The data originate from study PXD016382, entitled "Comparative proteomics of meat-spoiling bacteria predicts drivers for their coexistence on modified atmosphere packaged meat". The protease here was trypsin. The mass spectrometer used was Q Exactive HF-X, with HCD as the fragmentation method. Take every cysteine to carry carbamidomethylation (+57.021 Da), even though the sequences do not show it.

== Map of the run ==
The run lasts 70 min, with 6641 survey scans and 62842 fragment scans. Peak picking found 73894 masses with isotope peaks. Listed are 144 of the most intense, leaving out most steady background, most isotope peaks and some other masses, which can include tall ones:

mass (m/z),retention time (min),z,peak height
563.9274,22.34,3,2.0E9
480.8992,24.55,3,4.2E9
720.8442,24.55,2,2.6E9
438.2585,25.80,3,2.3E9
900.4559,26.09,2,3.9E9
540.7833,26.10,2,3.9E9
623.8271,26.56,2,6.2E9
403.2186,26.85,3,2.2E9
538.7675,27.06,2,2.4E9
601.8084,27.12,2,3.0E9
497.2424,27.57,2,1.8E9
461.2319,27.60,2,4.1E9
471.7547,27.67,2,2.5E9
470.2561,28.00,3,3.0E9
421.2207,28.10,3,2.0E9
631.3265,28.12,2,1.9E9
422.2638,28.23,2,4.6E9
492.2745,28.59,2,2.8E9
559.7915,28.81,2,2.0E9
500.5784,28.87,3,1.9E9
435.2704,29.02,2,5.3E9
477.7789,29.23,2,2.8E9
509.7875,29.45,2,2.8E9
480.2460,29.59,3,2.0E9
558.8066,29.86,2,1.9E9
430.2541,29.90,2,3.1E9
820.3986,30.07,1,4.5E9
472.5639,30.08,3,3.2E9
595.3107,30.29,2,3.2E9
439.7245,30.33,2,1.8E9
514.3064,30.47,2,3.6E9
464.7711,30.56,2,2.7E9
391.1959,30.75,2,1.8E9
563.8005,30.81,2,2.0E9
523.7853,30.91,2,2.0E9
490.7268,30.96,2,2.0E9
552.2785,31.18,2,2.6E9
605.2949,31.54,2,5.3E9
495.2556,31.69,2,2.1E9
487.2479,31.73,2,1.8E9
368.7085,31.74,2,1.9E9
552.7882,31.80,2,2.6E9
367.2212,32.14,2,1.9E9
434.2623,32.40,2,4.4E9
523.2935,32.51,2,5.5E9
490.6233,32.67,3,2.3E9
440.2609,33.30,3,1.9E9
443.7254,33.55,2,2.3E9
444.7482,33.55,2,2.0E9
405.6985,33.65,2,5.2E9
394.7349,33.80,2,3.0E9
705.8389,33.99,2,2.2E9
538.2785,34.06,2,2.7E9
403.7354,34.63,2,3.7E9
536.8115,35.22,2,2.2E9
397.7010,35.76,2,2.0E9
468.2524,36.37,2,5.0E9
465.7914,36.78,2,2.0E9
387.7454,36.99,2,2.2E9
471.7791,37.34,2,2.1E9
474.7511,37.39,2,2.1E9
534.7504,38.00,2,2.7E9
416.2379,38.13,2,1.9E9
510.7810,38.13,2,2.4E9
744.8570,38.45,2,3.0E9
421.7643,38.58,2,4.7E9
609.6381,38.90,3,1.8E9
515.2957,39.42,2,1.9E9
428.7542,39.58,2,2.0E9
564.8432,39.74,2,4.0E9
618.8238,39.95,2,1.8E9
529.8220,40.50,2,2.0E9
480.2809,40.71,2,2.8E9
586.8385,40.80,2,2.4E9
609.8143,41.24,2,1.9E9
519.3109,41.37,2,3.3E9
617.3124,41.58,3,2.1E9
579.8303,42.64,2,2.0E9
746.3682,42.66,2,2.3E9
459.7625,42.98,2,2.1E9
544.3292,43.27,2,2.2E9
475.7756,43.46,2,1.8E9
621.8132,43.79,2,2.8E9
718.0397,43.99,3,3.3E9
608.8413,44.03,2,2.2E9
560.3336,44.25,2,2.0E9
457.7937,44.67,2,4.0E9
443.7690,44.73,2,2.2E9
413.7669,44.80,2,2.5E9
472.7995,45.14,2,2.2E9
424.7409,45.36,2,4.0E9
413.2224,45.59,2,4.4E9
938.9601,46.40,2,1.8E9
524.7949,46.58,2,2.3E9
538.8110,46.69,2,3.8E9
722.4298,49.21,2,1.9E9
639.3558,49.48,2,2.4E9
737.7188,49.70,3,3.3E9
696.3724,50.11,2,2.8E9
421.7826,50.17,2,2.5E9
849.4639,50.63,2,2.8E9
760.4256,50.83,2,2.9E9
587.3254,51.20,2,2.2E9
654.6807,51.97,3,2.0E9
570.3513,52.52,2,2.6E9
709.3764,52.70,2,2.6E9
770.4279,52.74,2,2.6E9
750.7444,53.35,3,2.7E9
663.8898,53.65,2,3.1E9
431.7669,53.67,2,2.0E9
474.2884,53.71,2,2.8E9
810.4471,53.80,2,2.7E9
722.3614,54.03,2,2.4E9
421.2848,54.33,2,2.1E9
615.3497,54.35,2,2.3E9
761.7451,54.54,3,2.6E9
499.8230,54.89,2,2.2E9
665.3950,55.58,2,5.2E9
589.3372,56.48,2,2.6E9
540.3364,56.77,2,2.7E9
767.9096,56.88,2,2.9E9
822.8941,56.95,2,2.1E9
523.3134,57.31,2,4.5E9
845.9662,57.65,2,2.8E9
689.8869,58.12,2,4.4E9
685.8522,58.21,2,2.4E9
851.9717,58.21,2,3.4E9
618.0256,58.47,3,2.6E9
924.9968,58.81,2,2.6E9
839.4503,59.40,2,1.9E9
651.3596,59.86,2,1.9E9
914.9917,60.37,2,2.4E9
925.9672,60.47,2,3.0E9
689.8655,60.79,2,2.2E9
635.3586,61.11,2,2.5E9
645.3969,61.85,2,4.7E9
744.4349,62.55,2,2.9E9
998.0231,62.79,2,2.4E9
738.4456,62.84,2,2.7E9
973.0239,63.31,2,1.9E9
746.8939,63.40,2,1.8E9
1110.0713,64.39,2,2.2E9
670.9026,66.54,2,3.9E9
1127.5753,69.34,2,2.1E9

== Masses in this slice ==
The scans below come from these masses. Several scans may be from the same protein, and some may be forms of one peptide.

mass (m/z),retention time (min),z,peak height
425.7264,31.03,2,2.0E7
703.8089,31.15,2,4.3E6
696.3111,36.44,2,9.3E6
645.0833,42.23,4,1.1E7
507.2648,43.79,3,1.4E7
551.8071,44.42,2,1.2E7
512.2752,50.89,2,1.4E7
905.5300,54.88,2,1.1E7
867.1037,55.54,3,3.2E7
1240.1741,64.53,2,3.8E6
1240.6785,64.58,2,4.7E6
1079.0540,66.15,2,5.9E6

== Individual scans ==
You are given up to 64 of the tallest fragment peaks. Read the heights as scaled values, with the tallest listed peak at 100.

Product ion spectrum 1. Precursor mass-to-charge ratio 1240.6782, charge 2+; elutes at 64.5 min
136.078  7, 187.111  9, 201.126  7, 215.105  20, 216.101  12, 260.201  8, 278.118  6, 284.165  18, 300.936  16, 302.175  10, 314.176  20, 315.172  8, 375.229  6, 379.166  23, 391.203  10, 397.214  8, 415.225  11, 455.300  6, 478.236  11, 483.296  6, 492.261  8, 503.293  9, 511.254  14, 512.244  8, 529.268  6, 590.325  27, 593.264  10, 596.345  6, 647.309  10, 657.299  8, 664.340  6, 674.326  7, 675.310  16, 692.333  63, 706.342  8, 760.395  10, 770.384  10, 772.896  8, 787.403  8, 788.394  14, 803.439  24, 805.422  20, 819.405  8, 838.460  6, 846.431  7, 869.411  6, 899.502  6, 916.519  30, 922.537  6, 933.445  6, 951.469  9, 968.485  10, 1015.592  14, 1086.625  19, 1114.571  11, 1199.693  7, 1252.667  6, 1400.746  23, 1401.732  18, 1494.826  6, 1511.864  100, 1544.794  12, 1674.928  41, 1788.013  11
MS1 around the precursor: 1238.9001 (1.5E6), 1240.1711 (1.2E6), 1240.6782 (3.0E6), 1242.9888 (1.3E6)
Peak annotations:
260.201 y2 +LK
375.229 y3 +D
503.293 y5 +GA
590.325 y6 +S
803.439 y8 +NV
916.519 y9 +L
1015.592 y10 +V
1086.625 y11 +A
1511.864 y15
1674.928 y16 +Y
1788.013 y17 +I
215.105 b2 +DV
314.176 b3 +V
415.225 b4 +T
529.268 b5 +N
692.333 b6 +Y
805.422 b7 +I
968.485 b8 +Y
899.502 y9-17
1494.826 y15-17
397.214 b4-18
511.254 b5-18
512.244 b5-17
674.326 b6-18
675.310 b6-17
787.403 b7-18
788.394 b7-17
187.111 a2
664.340 a6
201.126 VT internal
216.101 TN internal
278.118 NY internal
315.172 VTN internal
379.166 TNY internal
391.203 NYI internal
478.236 VTNY internal
596.345 PNTLAV internal
136.078 imm Y
Best hit: DVVTNYIYPNTLAVLNVSGADLK via the M+1 peak (confidence 0.99)
Source protein: Bifunctional metallophosphatase/5'-nucleotidase (RAK27_07115, A0AAW9K0N5)

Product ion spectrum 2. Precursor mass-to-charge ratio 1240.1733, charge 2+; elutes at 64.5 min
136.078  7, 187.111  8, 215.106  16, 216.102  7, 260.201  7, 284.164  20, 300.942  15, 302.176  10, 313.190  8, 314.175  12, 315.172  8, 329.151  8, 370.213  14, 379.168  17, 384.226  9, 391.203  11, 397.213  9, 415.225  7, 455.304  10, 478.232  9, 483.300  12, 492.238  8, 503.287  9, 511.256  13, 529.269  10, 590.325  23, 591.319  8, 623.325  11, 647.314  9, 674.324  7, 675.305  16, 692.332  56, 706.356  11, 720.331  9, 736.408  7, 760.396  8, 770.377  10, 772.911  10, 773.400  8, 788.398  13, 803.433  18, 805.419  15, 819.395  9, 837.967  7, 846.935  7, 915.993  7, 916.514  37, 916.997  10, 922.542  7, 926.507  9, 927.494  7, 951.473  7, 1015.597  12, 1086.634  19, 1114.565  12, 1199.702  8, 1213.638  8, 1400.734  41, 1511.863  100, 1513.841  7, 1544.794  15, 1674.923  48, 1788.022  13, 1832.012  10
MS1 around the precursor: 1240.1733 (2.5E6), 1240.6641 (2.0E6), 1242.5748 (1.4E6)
Peak annotations:
260.201 y2 +LK
503.287 y5 +GAD
590.325 y6 +S
803.433 y8 +NV
916.514 y9 +L
1015.597 y10 +V
1086.634 y11 +A
1199.702 y12 +L
1511.863 y15 +PNT
1674.923 y16 +Y
837.967 y16(2+)
1788.022 y17 +I
215.106 b2 +DV
314.175 b3 +V
415.225 b4 +T
529.269 b5 +N
692.332 b6 +Y
805.419 b7 +I
397.213 b4-18
511.256 b5-18
674.324 b6-18
675.305 b6-17
788.398 b7-17
951.473 b8-17
187.111 a2
216.102 TN internal
315.172 VTN internal
379.168 TNY internal
391.203 NYI internal
478.232 VTNY internal
136.078 imm Y
Best hit: DVVTNYIYPNTLAVLNVSGADLK (confidence 0.99)
Source protein: Bifunctional metallophosphatase/5'-nucleotidase (RAK27_07115, A0AAW9K0N5)

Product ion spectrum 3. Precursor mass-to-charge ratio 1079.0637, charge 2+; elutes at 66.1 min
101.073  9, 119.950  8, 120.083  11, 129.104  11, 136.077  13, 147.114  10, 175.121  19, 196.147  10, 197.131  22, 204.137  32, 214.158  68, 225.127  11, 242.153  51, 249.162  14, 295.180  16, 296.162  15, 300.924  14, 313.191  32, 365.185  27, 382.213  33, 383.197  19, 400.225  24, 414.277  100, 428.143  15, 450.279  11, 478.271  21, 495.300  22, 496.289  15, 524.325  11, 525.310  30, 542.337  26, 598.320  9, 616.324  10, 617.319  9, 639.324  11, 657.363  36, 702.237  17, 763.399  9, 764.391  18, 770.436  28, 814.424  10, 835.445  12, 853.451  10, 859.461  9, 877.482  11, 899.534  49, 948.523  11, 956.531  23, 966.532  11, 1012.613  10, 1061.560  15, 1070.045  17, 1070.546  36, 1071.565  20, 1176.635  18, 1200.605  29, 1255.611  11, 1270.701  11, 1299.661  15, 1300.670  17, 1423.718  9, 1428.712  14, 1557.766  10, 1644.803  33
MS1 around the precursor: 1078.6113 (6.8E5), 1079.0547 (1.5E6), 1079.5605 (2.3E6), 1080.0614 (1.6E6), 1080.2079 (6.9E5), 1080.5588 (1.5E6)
Peak annotations:
147.114 y1 +K
204.137 y2 +G
414.277 y4 +PL
542.337 y5 +Q
657.363 y6 +D
956.531 y8 +WL
1071.565 y9 +D
1200.605 y10 +E
1428.712 y12 +EV
1557.766 y13 +E
1644.803 y14 +S
242.153 b2 +QI
313.191 b3 +A
400.225 b4 +S
129.104 y1-18
525.310 y5-17
225.127 b2-17
295.180 b3-18
296.162 b3-17
382.213 b4-18
383.197 b4-17
495.300 b5-18
496.289 b5-17
101.073 a1
214.158 a2
1070.045 p-18(2+)
1070.546 p-17(2+)
Best hit: QIASISEEVEDWLDQPLGK (confidence 0.90)
Source protein: Bifunctional metallophosphatase/5'-nucleotidase (RAK27_07115, A0AAW9K0N5)

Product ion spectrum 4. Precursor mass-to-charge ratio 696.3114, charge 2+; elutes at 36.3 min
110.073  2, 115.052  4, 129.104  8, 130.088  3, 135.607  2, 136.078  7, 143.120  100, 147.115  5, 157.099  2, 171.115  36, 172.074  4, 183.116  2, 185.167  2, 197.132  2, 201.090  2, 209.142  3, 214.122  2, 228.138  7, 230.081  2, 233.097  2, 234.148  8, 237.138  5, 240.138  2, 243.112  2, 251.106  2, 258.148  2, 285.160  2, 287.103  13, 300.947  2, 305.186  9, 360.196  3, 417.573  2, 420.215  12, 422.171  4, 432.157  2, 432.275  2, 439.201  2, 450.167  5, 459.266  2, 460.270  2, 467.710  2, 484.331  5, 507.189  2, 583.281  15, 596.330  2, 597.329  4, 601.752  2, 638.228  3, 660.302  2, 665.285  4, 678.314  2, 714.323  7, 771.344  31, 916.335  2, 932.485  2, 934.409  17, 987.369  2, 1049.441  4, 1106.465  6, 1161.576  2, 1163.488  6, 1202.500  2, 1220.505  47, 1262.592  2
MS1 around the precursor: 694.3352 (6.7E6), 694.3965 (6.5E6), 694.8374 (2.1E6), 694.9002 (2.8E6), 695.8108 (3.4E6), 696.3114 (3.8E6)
Peak annotations:
147.115 y1 +K
234.148 y2 +S
305.186 y3 +A
420.215 y4 +D
583.281 y5 +Y
714.323 y6 +M
771.344 y7 +G
934.409 y8 +Y
467.710 y8(2+)
1049.441 y9 +D
1106.465 y10 +G
1163.488 y11 +G
1220.505 y12 +G
171.115 b2 +AV
228.138 b3 +G
285.160 b4 +G
129.104 y1-18
130.088 y1-17
1202.500 y12-18
601.752 y12-18(2+)
439.201 b6-18
143.120 a2
115.052 GG internal
157.099 VG internal
172.074 GGG internal
214.122 VGG internal
230.081 GGD internal
287.103 GGGD internal
136.078 imm Y
Best hit: AVGGGDYGMYDASK via the M+1 peak (confidence 0.99)
Source protein: Bifunctional metallophosphatase/5'-nucleotidase (RAK27_07115, A0AAW9K0N5)

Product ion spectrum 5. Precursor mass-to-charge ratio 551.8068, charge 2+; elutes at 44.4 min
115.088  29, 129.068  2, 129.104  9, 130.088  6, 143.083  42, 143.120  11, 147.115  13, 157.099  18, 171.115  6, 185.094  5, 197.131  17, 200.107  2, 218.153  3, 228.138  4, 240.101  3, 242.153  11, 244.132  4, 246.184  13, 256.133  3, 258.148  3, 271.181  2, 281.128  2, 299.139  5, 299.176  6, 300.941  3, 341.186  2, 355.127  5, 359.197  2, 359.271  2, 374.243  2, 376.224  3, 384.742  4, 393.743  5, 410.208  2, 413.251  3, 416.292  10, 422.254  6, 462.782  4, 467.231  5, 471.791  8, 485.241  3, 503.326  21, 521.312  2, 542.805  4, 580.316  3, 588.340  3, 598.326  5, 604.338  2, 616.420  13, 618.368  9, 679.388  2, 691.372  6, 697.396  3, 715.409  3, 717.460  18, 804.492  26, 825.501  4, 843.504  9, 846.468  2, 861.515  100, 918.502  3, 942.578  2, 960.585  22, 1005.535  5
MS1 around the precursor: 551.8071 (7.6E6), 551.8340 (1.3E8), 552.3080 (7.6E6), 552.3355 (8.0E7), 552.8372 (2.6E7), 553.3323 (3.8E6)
Peak annotations:
147.115 y1 +K
218.153 y2 +A
374.243 y4 +GV
521.312 y5 +F
618.368 y6 +P
846.468 y8 +DL
485.241 b4
129.104 y1-18
130.088 y1-17
240.101 b2-17
355.127 b3-17
467.231 b4-18
542.805 p-18(2+)
Best hit: QQDLPFGVAK (confidence 0.90)
Source protein: Bifunctional metallophosphatase/5'-nucleotidase (RAK27_07115, A0AAW9K0N5)
Probable second peptide in the scan: AAVGSTLSGIVK, 2+, precursor 551.83. Ions: b2 143.083, b3 242.153, y2 246.184, b4 299.176, y3 359.271, y4 416.292, y5 503.326, y7 717.460, y8 804.492, y9 861.515, y10 960.585

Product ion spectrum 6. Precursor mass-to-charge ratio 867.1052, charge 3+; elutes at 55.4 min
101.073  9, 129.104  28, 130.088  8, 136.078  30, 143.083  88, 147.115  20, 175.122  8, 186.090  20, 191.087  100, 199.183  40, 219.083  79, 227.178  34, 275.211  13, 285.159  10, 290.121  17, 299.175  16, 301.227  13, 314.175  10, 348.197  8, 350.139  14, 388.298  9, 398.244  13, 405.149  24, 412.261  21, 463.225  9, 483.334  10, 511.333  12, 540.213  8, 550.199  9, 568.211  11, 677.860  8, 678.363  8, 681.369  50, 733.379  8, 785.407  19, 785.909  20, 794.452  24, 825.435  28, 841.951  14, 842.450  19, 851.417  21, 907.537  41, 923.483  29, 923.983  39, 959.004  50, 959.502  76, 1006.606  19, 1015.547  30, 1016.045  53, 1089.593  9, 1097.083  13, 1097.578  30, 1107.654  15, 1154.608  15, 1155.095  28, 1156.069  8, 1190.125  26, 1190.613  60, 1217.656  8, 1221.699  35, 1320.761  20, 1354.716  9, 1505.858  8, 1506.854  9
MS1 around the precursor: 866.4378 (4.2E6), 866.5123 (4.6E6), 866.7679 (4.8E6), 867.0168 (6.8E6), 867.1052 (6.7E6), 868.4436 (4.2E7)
Peak annotations: no assignments
Best hit: no peptide assigned

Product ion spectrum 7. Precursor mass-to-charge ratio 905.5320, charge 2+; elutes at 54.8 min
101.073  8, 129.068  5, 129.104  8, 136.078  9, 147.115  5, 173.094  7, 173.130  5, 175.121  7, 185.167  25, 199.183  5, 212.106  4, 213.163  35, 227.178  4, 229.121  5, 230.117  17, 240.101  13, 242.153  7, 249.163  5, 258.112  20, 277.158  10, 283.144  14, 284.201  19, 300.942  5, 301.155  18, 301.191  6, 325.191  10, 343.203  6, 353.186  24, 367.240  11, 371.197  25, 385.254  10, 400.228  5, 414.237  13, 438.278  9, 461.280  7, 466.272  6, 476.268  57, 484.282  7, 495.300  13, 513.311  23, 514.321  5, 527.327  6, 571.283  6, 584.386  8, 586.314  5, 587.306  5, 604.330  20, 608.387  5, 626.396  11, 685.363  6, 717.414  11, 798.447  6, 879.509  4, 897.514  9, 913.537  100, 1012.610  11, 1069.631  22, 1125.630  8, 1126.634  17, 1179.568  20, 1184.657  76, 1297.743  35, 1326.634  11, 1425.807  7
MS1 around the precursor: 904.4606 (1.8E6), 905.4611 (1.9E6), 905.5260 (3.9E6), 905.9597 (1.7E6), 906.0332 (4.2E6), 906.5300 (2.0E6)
Peak annotations:
175.121 y1 +R
476.268 y4 +PGF
604.330 y5 +Q
717.414 y6 +I
913.537 y8 +PV
1012.610 y9 +V
1069.631 y10 +G
1184.657 y11 +N[Deamidated]
1297.743 y12 +I
1425.807 y13 +Q
213.163 b2 +VI
284.201 b3 +A
385.254 b4 +T
513.311 b5 +Q
626.396 b6 +I
798.447 b8 +N[Deamidated]G
897.514 b9 +V
587.306 y5-17
367.240 b4-18
495.300 b5-18
608.387 b6-18
879.509 b9-18
185.167 a2
173.094 AT internal
212.106 TQ-18 internal
229.121 IN[Deamidated] internal
230.117 TQ internal
242.153 QI internal
283.144 QPG internal
301.155 ATQ internal
325.191 TQI-18 internal
343.203 TQI internal
414.237 IATQ internal
438.278 PVIQ internal
101.073 imm Q
Best hit: VIATQIN[Deamidated]GVPVIQPGFR (confidence 0.99)
Source protein: Bifunctional metallophosphatase/5'-nucleotidase (RAK27_07115, A0AAW9K0N5)

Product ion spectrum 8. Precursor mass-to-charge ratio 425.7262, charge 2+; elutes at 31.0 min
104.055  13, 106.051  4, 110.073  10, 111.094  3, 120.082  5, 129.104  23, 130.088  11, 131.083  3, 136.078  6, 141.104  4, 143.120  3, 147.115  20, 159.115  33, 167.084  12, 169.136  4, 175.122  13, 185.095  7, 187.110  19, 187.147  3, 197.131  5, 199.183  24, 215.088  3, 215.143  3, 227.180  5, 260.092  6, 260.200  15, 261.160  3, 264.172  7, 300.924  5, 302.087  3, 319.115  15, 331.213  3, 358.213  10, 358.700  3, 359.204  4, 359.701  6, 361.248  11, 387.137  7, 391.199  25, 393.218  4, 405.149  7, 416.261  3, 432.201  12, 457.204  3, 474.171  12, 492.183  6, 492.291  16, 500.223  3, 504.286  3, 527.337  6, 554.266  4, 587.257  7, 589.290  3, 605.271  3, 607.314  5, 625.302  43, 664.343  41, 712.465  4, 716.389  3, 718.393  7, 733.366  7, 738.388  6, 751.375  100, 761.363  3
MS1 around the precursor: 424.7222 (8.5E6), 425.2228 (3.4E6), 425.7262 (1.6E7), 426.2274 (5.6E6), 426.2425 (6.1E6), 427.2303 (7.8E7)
Peak annotations:
147.115 y1 +K
260.200 y2 +I
361.248 y3 +T
492.291 y4 +M
607.314 y5 +D
664.343 y6 +G
751.375 y7 +S
187.110 b2 +VS
129.104 y1-18
130.088 y1-17
733.366 y7-18
159.115 a2
187.147 TI-28 internal
197.131 TI-18 internal
215.143 TI internal
260.092 SGD internal
405.149 GDMT internal
104.055 imm M
Best hit: VSGDMTIK (confidence 0.99)
Source protein: Bifunctional metallophosphatase/5'-nucleotidase (RAK27_07115, A0AAW9K0N5)

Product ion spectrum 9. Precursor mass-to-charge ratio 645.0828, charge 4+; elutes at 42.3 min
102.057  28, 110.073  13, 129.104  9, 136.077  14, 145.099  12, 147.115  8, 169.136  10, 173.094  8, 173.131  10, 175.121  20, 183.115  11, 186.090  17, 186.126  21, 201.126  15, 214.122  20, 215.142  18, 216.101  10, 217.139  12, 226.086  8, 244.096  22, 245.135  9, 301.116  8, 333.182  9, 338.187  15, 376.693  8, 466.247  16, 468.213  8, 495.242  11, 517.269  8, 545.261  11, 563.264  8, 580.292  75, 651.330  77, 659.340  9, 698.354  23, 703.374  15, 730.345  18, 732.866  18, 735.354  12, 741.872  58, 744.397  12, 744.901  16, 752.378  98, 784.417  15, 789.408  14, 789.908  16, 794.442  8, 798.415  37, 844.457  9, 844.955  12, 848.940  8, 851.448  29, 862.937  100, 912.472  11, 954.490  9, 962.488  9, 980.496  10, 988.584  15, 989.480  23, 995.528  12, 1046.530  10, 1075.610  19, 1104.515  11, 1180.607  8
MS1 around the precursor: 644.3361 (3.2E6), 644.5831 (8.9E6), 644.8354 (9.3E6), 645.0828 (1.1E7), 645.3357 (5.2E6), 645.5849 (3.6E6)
Peak annotations:
175.121 y1 +R
338.187 y2 +Y
466.247 y3 +Q
580.292 y4 +N
651.330 y5 +A
752.378 y6 +T
376.693 y6(2+)
851.448 y7 +V
980.496 y8 +E
1180.607 y10 +SL
245.135 b2 +LM
545.261 b4 +YH
730.345 b6 +GQ
698.354 b12(2+)
741.872 b13(2+) +S
798.415 b14(2+) +L
862.937 b15(2+) +E
912.472 b16(2+) +V
563.264 y4-17
735.354 y6-17
962.488 y8-18
732.866 b13-18(2+)
789.408 b14-18(2+)
789.908 b14-17(2+)
954.490 b17-17(2+)
1046.530 b19-18(2+)
217.139 a2
517.269 a4
145.099 TA-28 internal
173.094 TA internal
173.131 SL-28 internal
183.115 SL-18 internal
186.090 GQ internal
201.126 SL internal
102.057 imm E
110.073 imm H
136.077 imm Y
Best hit: LMYHGQPVRPTDSLEVTANQYR via the M+2 peak (confidence 0.99)
Source protein: Bifunctional metallophosphatase/5'-nucleotidase (RAK27_07115, A0AAW9K0N5)

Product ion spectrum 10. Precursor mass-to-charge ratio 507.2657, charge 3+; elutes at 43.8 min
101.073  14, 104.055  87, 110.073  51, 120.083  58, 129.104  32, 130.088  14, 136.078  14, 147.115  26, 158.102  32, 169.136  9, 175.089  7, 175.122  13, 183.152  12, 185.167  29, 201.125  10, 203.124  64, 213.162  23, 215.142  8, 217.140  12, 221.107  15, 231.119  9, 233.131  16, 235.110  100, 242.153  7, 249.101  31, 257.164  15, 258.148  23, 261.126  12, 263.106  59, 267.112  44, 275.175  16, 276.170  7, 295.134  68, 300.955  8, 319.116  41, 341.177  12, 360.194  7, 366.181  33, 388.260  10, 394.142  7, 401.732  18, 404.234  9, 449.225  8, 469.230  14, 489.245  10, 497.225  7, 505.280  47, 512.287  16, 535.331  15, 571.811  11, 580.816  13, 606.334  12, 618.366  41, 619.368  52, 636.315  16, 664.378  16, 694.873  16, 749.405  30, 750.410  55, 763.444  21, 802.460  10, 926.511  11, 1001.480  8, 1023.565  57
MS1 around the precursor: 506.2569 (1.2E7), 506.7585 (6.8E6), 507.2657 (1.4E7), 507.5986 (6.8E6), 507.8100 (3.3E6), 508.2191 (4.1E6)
Peak annotations:
147.115 y1 +K
275.175 y2 +Q
388.260 y3 +I
535.331 y4 +F
664.378 y5 +E
763.444 y6 +V
926.511 y7 +Y
1023.565 y8 +P
512.287 y8(2+)
580.816 y9(2+) +H
694.873 y11(2+) +VE
231.119 b2 +MV
497.225 b4 +EH
129.104 y1-18
130.088 y1-17
257.164 y2-18
258.148 y2-17
571.811 y9-18(2+)
203.124 a2
469.230 a4
360.194 PYV internal
366.181 VEH internal
489.245 PYVE internal
636.315 PYVEF internal
101.073 imm Q
104.055 imm M
110.073 imm H
120.083 imm F
136.078 imm Y
Best hit: MVEHPYVEFIQK (confidence 0.99)
Source protein: Bifunctional metallophosphatase/5'-nucleotidase (RAK27_07115, A0AAW9K0N5)

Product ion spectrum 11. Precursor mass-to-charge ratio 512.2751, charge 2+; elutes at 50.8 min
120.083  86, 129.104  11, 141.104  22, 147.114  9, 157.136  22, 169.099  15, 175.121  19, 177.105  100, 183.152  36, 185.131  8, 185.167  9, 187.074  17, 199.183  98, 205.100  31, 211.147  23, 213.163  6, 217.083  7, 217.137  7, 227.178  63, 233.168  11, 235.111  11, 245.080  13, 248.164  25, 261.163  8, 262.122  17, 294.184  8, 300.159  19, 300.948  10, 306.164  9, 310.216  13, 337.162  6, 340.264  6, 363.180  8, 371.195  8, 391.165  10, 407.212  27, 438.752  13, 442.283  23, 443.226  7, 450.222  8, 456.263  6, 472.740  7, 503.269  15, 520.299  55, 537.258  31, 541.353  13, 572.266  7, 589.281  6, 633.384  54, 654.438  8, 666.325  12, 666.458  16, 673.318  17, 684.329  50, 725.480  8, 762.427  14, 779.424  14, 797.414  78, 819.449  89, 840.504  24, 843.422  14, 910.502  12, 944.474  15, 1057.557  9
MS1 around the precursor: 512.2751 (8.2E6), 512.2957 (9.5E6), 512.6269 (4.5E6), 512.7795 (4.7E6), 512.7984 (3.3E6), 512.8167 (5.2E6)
Peak annotations:
175.121 y1 +R
306.164 y2 +M
407.212 y3 +T
520.299 y4 +I
633.384 y5 +I
762.427 y6 +E
819.449 y7 +G
205.100 b2 +GF
262.122 b3 +G
391.165 b4 +E
177.105 a2
503.269 p-18(2+)
300.159 GEI internal
120.083 imm F
Best hit: GFGEIITMR (confidence 0.99)
Source protein: Bifunctional metallophosphatase/5'-nucleotidase (RAK27_07115, A0AAW9K0N5)
Probable second peptide in the scan: LLLFSSDTK, 2+, precursor 512.30. Ions: y1 147.114, b2 227.178, y2 248.164, b3 340.264, y4 450.222, y5 537.258, y6 684.329, y7 797.414, y8 910.502

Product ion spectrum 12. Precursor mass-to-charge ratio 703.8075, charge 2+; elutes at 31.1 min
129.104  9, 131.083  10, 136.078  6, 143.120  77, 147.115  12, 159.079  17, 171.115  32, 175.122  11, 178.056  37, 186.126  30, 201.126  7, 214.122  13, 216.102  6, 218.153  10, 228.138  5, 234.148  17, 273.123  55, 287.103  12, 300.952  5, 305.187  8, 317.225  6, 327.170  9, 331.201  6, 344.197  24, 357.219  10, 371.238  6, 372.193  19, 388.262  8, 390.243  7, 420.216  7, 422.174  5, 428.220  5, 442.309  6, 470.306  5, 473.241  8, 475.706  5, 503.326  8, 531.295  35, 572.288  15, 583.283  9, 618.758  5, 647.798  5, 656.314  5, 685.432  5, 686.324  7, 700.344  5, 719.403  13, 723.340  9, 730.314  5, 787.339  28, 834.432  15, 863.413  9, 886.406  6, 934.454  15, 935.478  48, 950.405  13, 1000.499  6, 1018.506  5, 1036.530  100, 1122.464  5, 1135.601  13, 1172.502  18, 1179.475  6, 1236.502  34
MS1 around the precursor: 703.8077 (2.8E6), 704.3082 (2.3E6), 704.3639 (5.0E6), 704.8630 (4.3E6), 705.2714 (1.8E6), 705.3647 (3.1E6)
Peak annotations:
147.115 y1 +K
234.148 y2 +S
305.187 y3 +A
420.216 y4 +D
583.283 y5 +Y
730.314 y6 +M[Oxidation]
787.339 y7 +G
950.405 y8 +Y
475.706 y8(2+)
1122.464 y10 +GD
1179.475 y11 +G
1236.502 y12 +G
618.758 y12(2+)
171.115 b2 +AV
228.138 b3 +G
129.104 y1-18
723.340 y7-64
886.406 y8-64
1172.502 y12-64
143.120 a2
214.122 VGG internal
287.103 GGGD internal
136.078 imm Y
Best hit: AVGGGDYGM[Oxidation]YDASK (confidence 0.99)
Source protein: Bifunctional metallophosphatase/5'-nucleotidase (RAK27_07115, A0AAW9K0N5)

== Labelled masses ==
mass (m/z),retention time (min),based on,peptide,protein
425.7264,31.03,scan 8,VSGDMTIK,Bifunctional metallophosphatase/5'-nucleotidase (A0AAW9K0N5)
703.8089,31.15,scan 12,AVGGGDYGM[Oxidation]YDASK,Bifunctional metallophosphatase/5'-nucleotidase (A0AAW9K0N5)
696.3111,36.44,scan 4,AVGGGDYGMYDASK via the M+1 peak,Bifunctional metallophosphatase/5'-nucleotidase (A0AAW9K0N5)
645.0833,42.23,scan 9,LMYHGQPVRPTDSLEVTANQYR via the M+2 peak,Bifunctional metallophosphatase/5'-nucleotidase (A0AAW9K0N5)
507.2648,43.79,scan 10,MVEHPYVEFIQK,Bifunctional metallophosphatase/5'-nucleotidase (A0AAW9K0N5)
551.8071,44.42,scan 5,QQDLPFGVAK,Bifunctional metallophosphatase/5'-nucleotidase (A0AAW9K0N5)
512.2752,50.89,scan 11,GFGEIITMR,Bifunctional metallophosphatase/5'-nucleotidase (A0AAW9K0N5)
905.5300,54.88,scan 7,VIATQIN[Deamidated]GVPVIQPGFR,Bifunctional metallophosphatase/5'-nucleotidase (A0AAW9K0N5)
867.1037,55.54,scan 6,not assigned,-
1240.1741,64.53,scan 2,DVVTNYIYPNTLAVLNVSGADLK,Bifunctional metallophosphatase/5'-nucleotidase (A0AAW9K0N5)
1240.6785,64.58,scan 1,DVVTNYIYPNTLAVLNVSGADLK via the M+1 peak,Bifunctional metallophosphatase/5'-nucleotidase (A0AAW9K0N5)
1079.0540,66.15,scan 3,QIASISEEVEDWLDQPLGK,Bifunctional metallophosphatase/5'-nucleotidase (A0AAW9K0N5)

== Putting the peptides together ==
- Scans 1, 2, 3, 4, 5, 7, 8, 9, 10, 11 and 12: 9 peptides of Bifunctional metallophosphatase/5'-nucleotidase (RAK27_07115, A0AAW9K0N5). These scans cover residues 24-33, 237-253, 295-321, 328-339, 361-392 and 449-484 of its 520 residues.